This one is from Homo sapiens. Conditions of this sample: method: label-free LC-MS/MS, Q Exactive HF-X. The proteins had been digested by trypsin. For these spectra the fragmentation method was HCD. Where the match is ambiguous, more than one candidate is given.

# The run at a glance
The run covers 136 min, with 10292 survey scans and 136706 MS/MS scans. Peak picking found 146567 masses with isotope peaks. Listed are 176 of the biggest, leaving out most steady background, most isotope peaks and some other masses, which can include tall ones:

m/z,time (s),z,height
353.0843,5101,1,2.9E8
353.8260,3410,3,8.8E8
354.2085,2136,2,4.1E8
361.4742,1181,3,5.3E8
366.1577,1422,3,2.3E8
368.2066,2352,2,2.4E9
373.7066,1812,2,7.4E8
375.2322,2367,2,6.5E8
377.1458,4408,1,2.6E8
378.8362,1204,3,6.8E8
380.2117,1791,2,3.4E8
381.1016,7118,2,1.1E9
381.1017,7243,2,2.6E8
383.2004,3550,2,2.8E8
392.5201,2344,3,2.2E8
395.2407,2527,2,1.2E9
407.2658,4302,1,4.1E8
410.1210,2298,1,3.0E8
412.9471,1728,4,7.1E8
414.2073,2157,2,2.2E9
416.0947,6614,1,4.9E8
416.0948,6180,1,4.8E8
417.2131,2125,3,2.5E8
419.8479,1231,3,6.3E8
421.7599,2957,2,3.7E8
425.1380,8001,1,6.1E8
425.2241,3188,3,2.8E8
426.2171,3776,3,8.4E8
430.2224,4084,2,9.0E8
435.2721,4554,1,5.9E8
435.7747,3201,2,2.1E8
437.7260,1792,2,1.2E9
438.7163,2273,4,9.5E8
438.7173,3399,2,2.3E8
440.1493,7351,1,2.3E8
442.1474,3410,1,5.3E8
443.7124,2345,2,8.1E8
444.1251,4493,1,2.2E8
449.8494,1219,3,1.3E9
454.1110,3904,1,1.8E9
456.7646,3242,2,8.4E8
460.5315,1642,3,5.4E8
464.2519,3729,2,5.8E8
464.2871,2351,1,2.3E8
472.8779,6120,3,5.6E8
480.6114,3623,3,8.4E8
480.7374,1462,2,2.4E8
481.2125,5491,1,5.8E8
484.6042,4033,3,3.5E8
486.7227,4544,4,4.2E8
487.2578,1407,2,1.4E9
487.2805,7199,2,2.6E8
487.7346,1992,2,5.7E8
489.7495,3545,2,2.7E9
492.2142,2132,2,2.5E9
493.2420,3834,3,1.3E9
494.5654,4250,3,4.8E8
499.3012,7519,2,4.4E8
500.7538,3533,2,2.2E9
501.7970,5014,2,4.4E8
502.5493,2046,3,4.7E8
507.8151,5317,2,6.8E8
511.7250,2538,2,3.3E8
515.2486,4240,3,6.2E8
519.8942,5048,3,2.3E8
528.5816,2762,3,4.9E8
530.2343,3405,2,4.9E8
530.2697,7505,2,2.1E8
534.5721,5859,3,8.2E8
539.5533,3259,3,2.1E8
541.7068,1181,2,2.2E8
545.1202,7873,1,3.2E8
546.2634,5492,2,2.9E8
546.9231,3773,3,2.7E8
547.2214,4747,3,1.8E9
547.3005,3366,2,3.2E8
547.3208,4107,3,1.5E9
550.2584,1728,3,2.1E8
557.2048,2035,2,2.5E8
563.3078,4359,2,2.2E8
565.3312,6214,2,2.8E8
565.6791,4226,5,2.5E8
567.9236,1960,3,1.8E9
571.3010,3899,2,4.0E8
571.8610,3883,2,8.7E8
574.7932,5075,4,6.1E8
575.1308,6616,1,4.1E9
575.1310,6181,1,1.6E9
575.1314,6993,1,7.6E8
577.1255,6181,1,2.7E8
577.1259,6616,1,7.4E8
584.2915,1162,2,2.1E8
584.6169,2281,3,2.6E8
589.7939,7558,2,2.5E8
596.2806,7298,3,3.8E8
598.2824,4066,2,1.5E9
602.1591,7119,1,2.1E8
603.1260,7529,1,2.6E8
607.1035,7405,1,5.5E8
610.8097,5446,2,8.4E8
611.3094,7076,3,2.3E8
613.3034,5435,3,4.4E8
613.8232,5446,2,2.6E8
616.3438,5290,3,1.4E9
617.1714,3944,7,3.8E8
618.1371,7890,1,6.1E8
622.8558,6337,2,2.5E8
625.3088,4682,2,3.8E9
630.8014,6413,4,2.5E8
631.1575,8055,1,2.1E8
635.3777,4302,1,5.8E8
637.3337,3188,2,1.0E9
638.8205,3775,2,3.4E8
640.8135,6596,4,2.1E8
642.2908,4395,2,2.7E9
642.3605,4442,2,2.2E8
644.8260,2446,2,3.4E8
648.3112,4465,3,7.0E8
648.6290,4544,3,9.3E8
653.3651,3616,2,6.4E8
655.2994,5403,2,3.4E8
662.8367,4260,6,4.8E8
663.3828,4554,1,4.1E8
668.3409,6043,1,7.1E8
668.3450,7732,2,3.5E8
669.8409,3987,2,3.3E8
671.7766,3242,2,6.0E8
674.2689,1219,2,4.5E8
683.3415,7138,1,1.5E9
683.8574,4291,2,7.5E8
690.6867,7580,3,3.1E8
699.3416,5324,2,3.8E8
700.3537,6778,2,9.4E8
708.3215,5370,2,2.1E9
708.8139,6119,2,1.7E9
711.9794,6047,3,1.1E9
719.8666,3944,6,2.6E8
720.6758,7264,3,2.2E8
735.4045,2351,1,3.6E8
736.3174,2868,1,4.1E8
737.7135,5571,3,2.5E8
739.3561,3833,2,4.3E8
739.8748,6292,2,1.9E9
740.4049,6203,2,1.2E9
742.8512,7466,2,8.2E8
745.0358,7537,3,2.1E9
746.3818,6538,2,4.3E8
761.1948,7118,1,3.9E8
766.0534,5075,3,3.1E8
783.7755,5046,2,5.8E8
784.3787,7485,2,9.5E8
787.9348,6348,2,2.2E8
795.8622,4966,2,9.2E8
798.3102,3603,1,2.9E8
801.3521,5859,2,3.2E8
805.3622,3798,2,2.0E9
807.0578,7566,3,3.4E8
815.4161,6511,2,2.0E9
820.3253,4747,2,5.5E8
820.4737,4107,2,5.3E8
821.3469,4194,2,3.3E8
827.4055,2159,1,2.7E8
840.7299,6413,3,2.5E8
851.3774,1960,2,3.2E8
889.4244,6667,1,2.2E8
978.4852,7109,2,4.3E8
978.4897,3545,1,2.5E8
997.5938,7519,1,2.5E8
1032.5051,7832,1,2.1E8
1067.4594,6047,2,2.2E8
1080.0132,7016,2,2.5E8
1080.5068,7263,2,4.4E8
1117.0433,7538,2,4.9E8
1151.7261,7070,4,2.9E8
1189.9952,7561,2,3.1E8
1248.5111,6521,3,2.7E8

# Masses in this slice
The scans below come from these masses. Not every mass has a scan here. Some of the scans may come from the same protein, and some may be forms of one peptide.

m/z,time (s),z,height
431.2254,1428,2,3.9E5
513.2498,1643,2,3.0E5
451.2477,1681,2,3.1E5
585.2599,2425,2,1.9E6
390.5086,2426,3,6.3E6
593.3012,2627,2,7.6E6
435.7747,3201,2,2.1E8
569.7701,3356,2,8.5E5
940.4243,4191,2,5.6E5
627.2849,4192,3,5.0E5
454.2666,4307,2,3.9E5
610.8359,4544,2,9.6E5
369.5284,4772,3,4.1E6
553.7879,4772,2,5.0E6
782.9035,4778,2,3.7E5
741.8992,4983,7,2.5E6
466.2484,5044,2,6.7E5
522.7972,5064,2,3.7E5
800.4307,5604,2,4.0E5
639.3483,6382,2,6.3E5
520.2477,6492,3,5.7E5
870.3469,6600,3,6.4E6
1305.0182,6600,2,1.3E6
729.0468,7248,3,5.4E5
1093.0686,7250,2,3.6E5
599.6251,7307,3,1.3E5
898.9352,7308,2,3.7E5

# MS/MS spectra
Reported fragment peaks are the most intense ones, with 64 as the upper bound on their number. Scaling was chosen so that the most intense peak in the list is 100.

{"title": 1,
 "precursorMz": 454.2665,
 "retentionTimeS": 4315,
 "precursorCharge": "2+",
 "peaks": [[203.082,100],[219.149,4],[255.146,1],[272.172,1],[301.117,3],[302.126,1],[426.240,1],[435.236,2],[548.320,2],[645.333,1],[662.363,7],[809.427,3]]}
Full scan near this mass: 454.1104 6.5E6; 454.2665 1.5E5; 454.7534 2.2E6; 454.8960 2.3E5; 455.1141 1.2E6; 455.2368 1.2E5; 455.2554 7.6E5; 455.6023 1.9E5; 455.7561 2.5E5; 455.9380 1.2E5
Best match: FNVSLTVK, probability 60%
From: Integrin alpha-1 (ITGA1, P56199), if the peptide is right
Matched peaks: 662.363 -> b6, 645.333 -> b6-NH3

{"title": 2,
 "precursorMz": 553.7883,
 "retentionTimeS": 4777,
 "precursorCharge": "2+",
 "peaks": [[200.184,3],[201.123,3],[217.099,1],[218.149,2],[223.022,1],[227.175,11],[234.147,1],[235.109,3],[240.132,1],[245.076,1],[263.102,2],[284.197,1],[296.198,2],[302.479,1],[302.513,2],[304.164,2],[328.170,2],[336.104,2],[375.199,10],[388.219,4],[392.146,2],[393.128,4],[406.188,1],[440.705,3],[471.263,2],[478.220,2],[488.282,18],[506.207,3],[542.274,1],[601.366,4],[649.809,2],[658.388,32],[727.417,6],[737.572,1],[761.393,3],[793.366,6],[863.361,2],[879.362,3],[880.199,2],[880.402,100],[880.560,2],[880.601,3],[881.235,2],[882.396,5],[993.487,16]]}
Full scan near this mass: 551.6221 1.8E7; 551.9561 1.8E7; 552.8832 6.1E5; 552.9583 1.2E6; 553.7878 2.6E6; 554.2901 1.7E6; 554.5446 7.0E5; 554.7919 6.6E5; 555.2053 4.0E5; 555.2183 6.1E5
Best match: LLC[+119.0041]GLLAER, probability 90%
From: Macrophage migration inhibitory factor (MIF, P14174)
Matched peaks: 304.164 -> y2, 375.199 -> y3, 488.282 -> y4, 601.366 -> y5, 658.388 -> y6, 880.402 -> y7, 440.705 -> y7^2+, 993.487 -> y8, 227.175 -> b2, 506.207 -> b4, 284.197 -> int. GLL, 336.104 -> int. LC[+119.0041], 393.128 -> int. LC[+119.0041]G

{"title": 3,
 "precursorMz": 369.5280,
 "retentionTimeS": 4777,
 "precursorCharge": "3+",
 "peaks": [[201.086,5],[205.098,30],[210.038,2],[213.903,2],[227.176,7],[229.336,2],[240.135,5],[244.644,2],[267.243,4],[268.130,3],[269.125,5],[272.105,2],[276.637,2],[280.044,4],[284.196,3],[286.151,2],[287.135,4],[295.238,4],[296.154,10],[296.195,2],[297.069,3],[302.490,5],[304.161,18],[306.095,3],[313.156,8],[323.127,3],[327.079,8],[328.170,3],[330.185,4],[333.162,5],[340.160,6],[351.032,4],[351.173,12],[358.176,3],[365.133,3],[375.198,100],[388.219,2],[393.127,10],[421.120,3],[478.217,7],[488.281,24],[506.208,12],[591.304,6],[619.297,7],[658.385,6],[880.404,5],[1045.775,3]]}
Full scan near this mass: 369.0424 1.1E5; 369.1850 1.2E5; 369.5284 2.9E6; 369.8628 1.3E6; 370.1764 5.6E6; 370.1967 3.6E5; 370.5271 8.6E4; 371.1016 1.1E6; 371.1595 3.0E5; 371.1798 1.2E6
Same neutral mass as scan 2, at another charge and at about the same time. The peaks in common include that scan's b2, b4, y2, y3, y4, y6 and y7.
Best match: LLC[+119.0041]GLLAER, probability 90%
From: Macrophage migration inhibitory factor (MIF, P14174)
Matched peaks: 304.161 -> y2, 375.198 -> y3, 488.281 -> y4, 244.644 -> y4^2+, 658.385 -> y6, 880.404 -> y7, 227.176 -> b2, 506.208 -> b4, 619.297 -> b5, 286.151 -> y2-H2O, 287.135 -> y2-NH3, 358.176 -> y3-NH3, 478.217 -> a4, 201.086 -> int. AE, 280.044 -> int. C[+119.0041]G, 284.196 -> int. GLL, 393.127 -> int. LC[+119.0041]G

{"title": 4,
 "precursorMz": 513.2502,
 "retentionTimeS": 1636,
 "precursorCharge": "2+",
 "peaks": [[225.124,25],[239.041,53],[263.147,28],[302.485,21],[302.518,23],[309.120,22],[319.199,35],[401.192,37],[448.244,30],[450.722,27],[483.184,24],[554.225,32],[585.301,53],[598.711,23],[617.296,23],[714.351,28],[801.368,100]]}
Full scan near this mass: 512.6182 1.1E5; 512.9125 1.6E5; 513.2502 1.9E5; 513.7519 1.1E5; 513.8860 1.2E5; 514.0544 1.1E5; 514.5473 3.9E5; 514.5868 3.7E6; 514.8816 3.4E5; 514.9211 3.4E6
Best match: [-17.0265]-QLSEEPSPR, probability 90%
From: Ankyrin repeat domain-containing protein SOWAHA (SOWAHA, Q2M3V2)
Matched peaks: 585.301 -> y5, 714.351 -> y6, 401.192 -> y7^2+, 225.124 -> b2

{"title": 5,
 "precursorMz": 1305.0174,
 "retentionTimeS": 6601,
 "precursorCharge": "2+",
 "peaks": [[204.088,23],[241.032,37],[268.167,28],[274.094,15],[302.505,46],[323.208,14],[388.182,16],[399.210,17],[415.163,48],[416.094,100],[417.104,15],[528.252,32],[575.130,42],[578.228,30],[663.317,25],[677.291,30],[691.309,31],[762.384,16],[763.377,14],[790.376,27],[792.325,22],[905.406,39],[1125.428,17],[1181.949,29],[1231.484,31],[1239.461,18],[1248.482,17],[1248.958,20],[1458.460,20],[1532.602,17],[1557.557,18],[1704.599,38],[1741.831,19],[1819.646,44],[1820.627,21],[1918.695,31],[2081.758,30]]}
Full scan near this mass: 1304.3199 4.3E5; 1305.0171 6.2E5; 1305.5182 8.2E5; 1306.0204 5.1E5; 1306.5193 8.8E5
Best match: LPGMEYVDGDFQC[+119.0041]HTFDSSNVE, probability 30%
From: Insulin-like growth factor-binding protein 5 (IGFBP5, P24593), if the peptide is right
Matched peaks: 1532.602 -> y12, 1704.599 -> y14, 1819.646 -> y15, 1918.695 -> y16, 2081.758 -> y17, 1248.482 -> y21^2+, 268.167 -> b3, 399.210 -> b4, 528.252 -> b5, 691.309 -> b6, 790.376 -> b7, 905.406 -> b8, 1181.949 -> b20^2+, 1231.484 -> b21^2+, 1239.461 -> y10-H2O, 1557.557 -> b13-NH3, 663.317 -> a6, 762.384 -> a7, 388.182 -> int. SSNV, 415.163 -> int. PGME, 578.228 -> int. PGMEY, 677.291 -> int. PGMEYV

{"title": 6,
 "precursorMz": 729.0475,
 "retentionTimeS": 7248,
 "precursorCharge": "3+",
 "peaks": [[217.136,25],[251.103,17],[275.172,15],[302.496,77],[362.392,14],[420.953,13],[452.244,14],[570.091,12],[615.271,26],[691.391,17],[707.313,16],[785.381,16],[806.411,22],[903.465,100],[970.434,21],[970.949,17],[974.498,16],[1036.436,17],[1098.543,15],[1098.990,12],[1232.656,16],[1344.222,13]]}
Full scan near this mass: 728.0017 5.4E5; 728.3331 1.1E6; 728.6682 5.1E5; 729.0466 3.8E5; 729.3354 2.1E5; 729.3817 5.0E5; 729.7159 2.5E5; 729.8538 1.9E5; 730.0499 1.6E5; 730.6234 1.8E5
Best match: IDLSNNQIAEIAPDAFQGLR, probability 90%
From: Slit homolog 1 protein (SLIT1, O75093)
Matched peaks: 691.391 -> y6, 806.411 -> y7, 903.465 -> y8, 452.244 -> y8^2+, 974.498 -> y9, 785.381 -> b7, 1098.543 -> b10

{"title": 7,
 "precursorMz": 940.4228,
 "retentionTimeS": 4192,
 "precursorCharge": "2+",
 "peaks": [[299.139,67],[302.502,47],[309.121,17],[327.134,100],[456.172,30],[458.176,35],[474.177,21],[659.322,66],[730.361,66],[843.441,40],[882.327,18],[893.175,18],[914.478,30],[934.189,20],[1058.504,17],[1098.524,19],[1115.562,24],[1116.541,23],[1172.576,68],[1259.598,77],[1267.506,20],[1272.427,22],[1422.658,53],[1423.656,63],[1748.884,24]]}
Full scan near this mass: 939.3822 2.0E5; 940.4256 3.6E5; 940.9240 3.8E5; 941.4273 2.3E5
Best match: YYMYSGGGSALAGGAGGGAGR, probability 90%
From: Polypeptide N-acetylgalactosaminyltransferase 2 (GALNT2, Q10471)
Matched peaks: 659.322 -> y9, 730.361 -> y10, 843.441 -> y11, 914.478 -> y12, 1115.562 -> y15, 1172.576 -> y16, 1259.598 -> y17, 1422.658 -> y18, 327.134 -> b2, 458.176 -> b3, 1098.524 -> y15-NH3, 309.121 -> b2-H2O, 299.139 -> a2, 1423.656 -> y18 isotope

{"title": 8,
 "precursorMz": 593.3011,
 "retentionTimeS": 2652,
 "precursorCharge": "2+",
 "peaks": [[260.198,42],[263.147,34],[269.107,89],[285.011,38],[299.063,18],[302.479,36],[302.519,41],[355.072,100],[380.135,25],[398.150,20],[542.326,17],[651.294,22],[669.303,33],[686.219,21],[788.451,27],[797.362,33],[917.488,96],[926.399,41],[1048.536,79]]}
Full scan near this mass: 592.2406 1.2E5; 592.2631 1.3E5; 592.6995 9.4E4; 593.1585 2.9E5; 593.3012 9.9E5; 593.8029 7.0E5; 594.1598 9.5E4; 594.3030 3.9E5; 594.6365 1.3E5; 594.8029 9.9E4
Best match: HMEASLQELK, probability 99%
From: Insulin-like growth factor-binding protein 5 (IGFBP5, P24593)
Matched peaks: 260.198 -> y2, 788.451 -> y7, 917.488 -> y8, 1048.536 -> y9, 269.107 -> b2, 398.150 -> b3, 669.303 -> b6, 797.362 -> b7, 926.399 -> b8, 380.135 -> b3-H2O, 651.294 -> b6-H2O

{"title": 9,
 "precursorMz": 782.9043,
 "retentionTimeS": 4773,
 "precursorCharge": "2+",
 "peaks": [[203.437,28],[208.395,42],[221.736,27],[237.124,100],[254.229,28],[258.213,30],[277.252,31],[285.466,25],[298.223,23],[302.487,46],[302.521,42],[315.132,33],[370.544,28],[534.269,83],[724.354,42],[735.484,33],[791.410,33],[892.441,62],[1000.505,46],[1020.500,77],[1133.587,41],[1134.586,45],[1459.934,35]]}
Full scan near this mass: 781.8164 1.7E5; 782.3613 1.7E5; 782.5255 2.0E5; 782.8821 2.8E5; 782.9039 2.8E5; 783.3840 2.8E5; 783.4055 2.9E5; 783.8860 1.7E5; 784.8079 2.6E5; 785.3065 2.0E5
Best match: STSGVIQTTGVPFDR, probability 90%
From: Protocadherin Fat 3 (FAT3, Q8TDW7)
Matched peaks: 534.269 -> y4, 791.410 -> y7, 892.441 -> y8, 1020.500 -> y9, 1133.587 -> y10, 315.132 -> b4-H2O, 1134.586 -> y10 isotope

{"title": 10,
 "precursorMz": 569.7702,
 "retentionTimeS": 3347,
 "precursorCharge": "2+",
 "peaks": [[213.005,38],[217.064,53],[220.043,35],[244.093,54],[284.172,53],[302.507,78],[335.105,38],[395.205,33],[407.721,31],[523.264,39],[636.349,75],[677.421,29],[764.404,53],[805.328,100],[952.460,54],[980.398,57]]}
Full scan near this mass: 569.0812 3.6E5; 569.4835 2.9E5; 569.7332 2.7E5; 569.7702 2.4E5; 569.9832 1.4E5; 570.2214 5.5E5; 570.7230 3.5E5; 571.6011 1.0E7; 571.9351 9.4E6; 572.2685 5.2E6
Best match: DAGMQLQGYR, probability 99%
From: Aspartate aminotransferase, mitochondrial (GOT2, P00505)
Matched peaks: 395.205 -> y3, 523.264 -> y4, 636.349 -> y5, 764.404 -> y6, 952.460 -> y8, 244.093 -> b3

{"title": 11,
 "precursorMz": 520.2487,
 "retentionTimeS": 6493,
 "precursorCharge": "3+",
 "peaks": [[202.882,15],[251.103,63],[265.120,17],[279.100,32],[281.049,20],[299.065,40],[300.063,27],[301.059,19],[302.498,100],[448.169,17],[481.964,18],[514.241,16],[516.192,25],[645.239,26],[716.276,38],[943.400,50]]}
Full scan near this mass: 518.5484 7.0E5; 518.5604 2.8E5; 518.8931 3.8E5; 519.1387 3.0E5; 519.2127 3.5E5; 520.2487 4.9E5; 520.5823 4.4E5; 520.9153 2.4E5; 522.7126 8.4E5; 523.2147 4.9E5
Best match: EYLPIGGLAEFC[+119.0041]K, probability 40%
From: Aspartate aminotransferase, mitochondrial (GOT2, P00505), if the peptide is right
Matched peaks: 516.192 -> y3, 645.239 -> y4, 716.276 -> y5, 943.400 -> y8, 265.120 -> a2, 514.241 -> precursor-H2O^3+

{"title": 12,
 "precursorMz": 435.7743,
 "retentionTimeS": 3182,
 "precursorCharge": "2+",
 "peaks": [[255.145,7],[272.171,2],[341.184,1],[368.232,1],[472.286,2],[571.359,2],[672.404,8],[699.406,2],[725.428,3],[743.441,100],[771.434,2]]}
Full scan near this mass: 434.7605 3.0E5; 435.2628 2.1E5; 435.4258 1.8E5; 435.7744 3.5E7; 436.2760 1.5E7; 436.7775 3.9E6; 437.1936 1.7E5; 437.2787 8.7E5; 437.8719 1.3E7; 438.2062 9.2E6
Best match: TVVPKAQK, probability 60%
From: Protein 4.1 (EPB41, P11171), if the peptide is right
Matched peaks: 571.359 -> y5

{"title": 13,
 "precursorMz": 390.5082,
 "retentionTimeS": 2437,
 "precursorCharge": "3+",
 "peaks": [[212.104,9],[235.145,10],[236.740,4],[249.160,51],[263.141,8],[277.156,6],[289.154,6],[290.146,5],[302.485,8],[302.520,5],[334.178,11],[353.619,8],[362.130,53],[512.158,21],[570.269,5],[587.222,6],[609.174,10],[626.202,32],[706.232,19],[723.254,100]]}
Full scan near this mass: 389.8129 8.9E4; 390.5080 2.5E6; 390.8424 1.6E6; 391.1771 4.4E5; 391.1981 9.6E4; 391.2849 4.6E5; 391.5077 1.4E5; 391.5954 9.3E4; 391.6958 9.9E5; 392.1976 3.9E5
Best match: AVYLPNC[+119.0041]DR, probability 90%
From: Insulin-like growth factor-binding protein 5 (IGFBP5, P24593)
Matched peaks: 290.146 -> y2, 512.158 -> y3, 626.202 -> y4, 723.254 -> y5, 362.130 -> y5^2+, 334.178 -> b3, 609.174 -> y4-NH3, 706.232 -> y5-NH3, 353.619 -> y5-NH3^2+, 212.104 -> int. PN, 235.145 -> int. VY-CO, 249.160 -> int. YL-CO, 263.141 -> int. VY, 277.156 -> int. YL

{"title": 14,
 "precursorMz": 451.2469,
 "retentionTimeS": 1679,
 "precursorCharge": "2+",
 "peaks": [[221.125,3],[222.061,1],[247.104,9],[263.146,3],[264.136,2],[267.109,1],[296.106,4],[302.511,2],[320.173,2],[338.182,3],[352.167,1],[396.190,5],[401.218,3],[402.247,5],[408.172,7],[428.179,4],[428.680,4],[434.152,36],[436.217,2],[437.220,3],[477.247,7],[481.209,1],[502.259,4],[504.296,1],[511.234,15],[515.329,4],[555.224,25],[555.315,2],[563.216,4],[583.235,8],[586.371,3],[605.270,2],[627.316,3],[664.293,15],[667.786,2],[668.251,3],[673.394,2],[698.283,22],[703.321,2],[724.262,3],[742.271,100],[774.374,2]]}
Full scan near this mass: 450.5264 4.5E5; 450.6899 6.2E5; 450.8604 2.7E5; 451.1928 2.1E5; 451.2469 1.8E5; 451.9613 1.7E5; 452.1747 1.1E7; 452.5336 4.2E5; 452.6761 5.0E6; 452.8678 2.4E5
Best match: GGNSAILNR, probability 90%
From: Protocadherin Fat 3 (FAT3, Q8TDW7)
Matched peaks: 402.247 -> y3, 515.329 -> y4, 586.371 -> y5, 673.394 -> y6

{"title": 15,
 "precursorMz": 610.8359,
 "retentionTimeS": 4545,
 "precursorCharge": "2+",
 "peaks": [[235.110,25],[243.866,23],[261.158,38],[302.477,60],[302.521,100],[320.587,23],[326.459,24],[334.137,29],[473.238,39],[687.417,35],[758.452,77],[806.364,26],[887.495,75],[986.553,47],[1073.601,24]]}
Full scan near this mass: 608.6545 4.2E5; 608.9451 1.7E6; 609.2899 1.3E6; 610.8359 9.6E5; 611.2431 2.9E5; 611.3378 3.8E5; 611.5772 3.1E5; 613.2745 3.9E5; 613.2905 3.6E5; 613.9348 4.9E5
Best match: FSVEAQTGIIR, probability 99%
From: Cadherin-11 (CDH11, P55287)
Matched peaks: 687.417 -> y6, 758.452 -> y7, 887.495 -> y8, 986.553 -> y9, 1073.601 -> y10, 235.110 -> b2

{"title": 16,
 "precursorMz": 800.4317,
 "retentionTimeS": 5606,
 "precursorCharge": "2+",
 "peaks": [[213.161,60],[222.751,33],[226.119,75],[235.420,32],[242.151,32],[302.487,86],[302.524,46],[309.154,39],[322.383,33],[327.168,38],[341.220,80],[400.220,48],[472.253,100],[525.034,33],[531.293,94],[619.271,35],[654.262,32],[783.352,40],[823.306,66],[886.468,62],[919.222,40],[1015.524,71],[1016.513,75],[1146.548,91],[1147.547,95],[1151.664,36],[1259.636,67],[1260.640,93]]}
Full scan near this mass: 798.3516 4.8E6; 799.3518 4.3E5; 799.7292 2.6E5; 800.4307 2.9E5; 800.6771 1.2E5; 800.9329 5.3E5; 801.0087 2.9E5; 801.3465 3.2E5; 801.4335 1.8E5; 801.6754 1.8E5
Best match: VLQLMENQIGAVER, probability 90%
From: Slit homolog 1 protein (SLIT1, O75093)
Matched peaks: 531.293 -> y5, 886.468 -> y8, 1015.524 -> y9, 1146.548 -> y10, 1259.636 -> y11, 213.161 -> b2, 341.220 -> b3, 242.151 -> int. IGA, 1147.547 -> y10 isotope, 1260.640 -> y11 isotope

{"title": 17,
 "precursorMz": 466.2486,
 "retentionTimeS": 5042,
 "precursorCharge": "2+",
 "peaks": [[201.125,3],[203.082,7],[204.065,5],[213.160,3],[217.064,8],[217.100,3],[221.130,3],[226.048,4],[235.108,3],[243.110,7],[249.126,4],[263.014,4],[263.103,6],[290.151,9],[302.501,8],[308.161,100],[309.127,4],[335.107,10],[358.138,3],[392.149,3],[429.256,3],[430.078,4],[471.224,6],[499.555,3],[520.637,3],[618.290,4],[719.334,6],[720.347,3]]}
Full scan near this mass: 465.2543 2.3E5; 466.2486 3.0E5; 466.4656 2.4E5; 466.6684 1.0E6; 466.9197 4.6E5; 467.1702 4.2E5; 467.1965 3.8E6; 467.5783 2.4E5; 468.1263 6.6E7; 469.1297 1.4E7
Best match: VLTFLDSH, probability 90%
From: Polypeptide N-acetylgalactosaminyltransferase 2 (GALNT2, Q10471) (or a close relative)
Matched peaks: 243.110 -> y2, 358.138 -> y3, 471.224 -> y4, 618.290 -> y5, 719.334 -> y6, 213.160 -> b2

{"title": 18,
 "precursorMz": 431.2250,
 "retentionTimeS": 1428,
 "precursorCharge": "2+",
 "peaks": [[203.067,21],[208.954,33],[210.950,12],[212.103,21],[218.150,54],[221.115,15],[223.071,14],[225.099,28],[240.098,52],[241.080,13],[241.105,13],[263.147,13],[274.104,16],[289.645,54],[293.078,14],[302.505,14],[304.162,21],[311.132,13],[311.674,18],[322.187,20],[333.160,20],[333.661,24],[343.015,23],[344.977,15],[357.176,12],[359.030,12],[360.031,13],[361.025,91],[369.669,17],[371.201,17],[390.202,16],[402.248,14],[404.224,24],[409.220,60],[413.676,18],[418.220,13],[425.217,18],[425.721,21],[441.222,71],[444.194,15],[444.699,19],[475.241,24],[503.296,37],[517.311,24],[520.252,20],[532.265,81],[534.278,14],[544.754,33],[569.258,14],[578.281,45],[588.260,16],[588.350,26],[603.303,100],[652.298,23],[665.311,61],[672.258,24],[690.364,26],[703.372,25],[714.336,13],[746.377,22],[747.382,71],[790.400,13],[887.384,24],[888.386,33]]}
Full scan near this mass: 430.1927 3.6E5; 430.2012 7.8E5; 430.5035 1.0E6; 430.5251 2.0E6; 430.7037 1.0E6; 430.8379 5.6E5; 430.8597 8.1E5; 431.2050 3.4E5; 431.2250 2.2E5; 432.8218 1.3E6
Best match: ASDALTGAR, probability 90%
From: Protocadherin Fat 3 (FAT3, Q8TDW7)
Matched peaks: 404.224 -> y4, 517.311 -> y5, 588.350 -> y6, 703.372 -> y7, 790.400 -> y8, 274.104 -> b3

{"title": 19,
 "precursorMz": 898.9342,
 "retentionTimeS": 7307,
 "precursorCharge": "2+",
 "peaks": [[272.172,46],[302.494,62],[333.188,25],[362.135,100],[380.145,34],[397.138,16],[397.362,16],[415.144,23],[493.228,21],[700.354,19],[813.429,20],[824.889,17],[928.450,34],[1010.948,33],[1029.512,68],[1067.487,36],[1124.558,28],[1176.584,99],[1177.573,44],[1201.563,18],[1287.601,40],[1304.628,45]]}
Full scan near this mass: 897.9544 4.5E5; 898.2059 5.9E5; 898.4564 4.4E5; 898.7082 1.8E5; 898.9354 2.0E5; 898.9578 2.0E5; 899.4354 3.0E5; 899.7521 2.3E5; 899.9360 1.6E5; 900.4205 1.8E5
Best match: DTYLQFTDLQNWPR, probability 99%
From: Slit homolog 1 protein (SLIT1, O75093)
Matched peaks: 272.172 -> y2, 700.354 -> y5, 813.429 -> y6, 928.450 -> y7, 1029.512 -> y8, 1176.584 -> y9, 1304.628 -> y10, 380.145 -> b3, 493.228 -> b4, 1287.601 -> y10-NH3, 362.135 -> b3-H2O

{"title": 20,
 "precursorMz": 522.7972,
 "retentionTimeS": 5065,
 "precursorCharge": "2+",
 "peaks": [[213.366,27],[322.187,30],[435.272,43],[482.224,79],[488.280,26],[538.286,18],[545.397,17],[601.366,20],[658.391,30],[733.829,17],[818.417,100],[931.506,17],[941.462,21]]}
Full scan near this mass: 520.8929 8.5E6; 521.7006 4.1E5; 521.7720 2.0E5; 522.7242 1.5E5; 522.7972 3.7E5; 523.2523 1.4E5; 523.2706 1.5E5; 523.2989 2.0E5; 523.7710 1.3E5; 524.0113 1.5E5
Against scan 2, this peptide measures about 61.98 Da lighter. Shared peaks include that scan's y4, y5 and y6. Moved by the same mass: that scan's y7 to 818.417, y8 to 931.506.
Best match: LLC[+57.0215]GLLAER, probability 99%
From: Macrophage migration inhibitory factor (MIF, P14174)
Matched peaks: 488.280 -> y4, 601.366 -> y5, 658.391 -> y6, 818.417 -> y7, 931.506 -> y8

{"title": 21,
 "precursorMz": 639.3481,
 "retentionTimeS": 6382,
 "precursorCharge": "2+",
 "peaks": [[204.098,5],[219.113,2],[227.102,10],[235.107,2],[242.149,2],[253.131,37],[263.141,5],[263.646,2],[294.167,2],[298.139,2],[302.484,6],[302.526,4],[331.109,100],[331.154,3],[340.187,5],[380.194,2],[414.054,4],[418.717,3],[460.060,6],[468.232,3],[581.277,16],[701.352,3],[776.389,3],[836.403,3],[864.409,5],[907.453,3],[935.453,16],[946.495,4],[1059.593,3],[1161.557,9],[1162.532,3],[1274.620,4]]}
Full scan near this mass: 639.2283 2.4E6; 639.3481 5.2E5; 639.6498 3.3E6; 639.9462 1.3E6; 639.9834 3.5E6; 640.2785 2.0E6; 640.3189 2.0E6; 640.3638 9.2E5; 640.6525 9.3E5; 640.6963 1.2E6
Best match: FALGLVQSEWK, probability 90%
From: Protocadherin Fat 3 (FAT3, Q8TDW7)
Matched peaks: 776.389 -> y6, 946.495 -> y8, 1059.593 -> y9, 219.113 -> b2, 380.194 -> y6-NH3^2+

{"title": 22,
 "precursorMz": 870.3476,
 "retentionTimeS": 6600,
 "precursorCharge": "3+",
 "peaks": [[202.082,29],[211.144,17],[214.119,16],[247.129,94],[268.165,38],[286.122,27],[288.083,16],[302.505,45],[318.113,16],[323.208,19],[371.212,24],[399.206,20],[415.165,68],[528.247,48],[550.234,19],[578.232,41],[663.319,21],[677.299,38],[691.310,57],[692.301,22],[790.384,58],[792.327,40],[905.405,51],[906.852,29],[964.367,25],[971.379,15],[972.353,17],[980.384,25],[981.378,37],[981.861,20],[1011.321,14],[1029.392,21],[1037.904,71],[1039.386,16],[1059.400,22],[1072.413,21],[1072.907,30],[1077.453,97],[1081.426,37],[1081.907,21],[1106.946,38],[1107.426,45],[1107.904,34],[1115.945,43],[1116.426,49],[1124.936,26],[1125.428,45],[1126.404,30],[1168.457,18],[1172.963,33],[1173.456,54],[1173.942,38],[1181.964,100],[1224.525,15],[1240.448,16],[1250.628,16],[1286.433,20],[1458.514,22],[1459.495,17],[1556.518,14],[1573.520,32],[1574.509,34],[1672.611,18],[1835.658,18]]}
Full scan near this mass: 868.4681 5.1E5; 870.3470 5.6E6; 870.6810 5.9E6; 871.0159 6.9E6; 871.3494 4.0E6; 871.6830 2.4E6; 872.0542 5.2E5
Best match: LPGMEYVDGDFQC[+119.0041]HTFDSSNVE, probability 55% / PLGMEYVDGDFQC[+119.0041]HTFDSSNVE, probability 30%
These differ by one swap of neighbours.
From: Insulin-like growth factor-binding protein 5 (IGFBP5, P24593), if the peptide is right
Matched peaks for the leading candidate: 247.129 -> y2, 211.144 -> b2, 268.165 -> b3, 399.206 -> b4, 528.247 -> b5, 691.310 -> b6, 790.384 -> b7, 905.405 -> b8, 1077.453 -> b10, 1224.525 -> b11, 906.852 -> b15^2+, 980.384 -> b16^2+, 1037.904 -> b17^2+, 1081.426 -> b18^2+, 1124.936 -> b19^2+, 1181.964 -> b20^2+, 971.379 -> b16-H2O^2+, 1029.392 -> b17-NH3^2+, 1072.413 -> b18-H2O^2+, 1072.907 -> b18-NH3^2+, 1116.426 -> b19-NH3^2+, 1172.963 -> b20-H2O^2+, 371.212 -> a4, 663.319 -> a6, 202.082 -> int. SN, 214.119 -> int. NV, 286.122 -> int. PGM, 288.083 -> int. DGD, 318.113 -> int. GME, 415.165 -> int. PGME, 677.299 -> int. PGMEYV, 1125.428 -> b19^2+ isotope, 1173.456 -> b20-H2O^2+ isotope

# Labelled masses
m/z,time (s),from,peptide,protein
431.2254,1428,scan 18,ASDALTGAR,FAT3
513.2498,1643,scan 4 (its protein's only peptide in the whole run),[-17.0265]-QLSEEPSPR,SOWAHA (rests on one peptide)
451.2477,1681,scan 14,GGNSAILNR,FAT3
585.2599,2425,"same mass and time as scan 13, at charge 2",AVYLPNC[+119.0041]DR,IGFBP5
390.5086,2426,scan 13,AVYLPNC[+119.0041]DR,IGFBP5
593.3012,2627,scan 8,HMEASLQELK,IGFBP5
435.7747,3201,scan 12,TVVPKAQK (uncertain),"EPB41, if the peptide is right"
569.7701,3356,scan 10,DAGMQLQGYR,GOT2
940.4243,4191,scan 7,YYMYSGGGSALAGGAGGGAGR,GALNT2
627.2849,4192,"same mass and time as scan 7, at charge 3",YYMYSGGGSALAGGAGGGAGR,GALNT2
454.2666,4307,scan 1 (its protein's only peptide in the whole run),FNVSLTVK (uncertain),"ITGA1, if the peptide is right (rests on one peptide)"
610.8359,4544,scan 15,FSVEAQTGIIR,CDH11
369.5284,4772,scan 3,LLC[+119.0041]GLLAER,MIF
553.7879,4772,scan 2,LLC[+119.0041]GLLAER,MIF
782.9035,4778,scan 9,STSGVIQTTGVPFDR,FAT3
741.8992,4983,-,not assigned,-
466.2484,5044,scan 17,VLTFLDSH,GALNT2 (or a close relative)
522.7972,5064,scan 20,LLC[+57.0215]GLLAER,MIF
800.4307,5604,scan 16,VLQLMENQIGAVER,SLIT1
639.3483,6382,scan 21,FALGLVQSEWK,FAT3
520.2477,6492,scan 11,EYLPIGGLAEFC[+119.0041]K (only a guess),"GOT2, if the peptide is right"
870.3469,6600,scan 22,LPGMEYVDGDFQC[+119.0041]HTFDSSNVE (uncertain),"IGFBP5, if the peptide is right"
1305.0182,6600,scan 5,LPGMEYVDGDFQC[+119.0041]HTFDSSNVE (only a guess),"IGFBP5, if the peptide is right"
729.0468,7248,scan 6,IDLSNNQIAEIAPDAFQGLR,SLIT1
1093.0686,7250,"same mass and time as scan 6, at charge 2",IDLSNNQIAEIAPDAFQGLR,SLIT1
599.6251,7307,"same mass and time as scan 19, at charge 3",DTYLQFTDLQNWPR,SLIT1
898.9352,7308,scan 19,DTYLQFTDLQNWPR,SLIT1

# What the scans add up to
- Scans 6, 16 and 19: 3 peptides of Slit homolog 1 protein (SLIT1, O75093). These scans cover residues 89-102, 338-357 and 1174-1187 of its 1534 residues.
- Scans 7 and 17: 2 peptides of Polypeptide N-acetylgalactosaminyltransferase 2 (GALNT2, Q10471). These scans cover residues 21-41 and 219-226 of its 571 residues. 1 of the peptides could also come from a close relative.
- Scans 8 and 13: 2 peptides of Insulin-like growth factor-binding protein 5 (IGFBP5, P24593). These scans cover residues 195-204 and 213-221 of its 272 residues. Scans 5 and 22 may belong here too.
- Scans 9, 14, 18 and 21: 4 peptides of Protocadherin Fat 3 (FAT3, Q8TDW7). These scans cover residues 111-119, 2030-2044, 2260-2268 and 2973-2983 of its 4557 residues.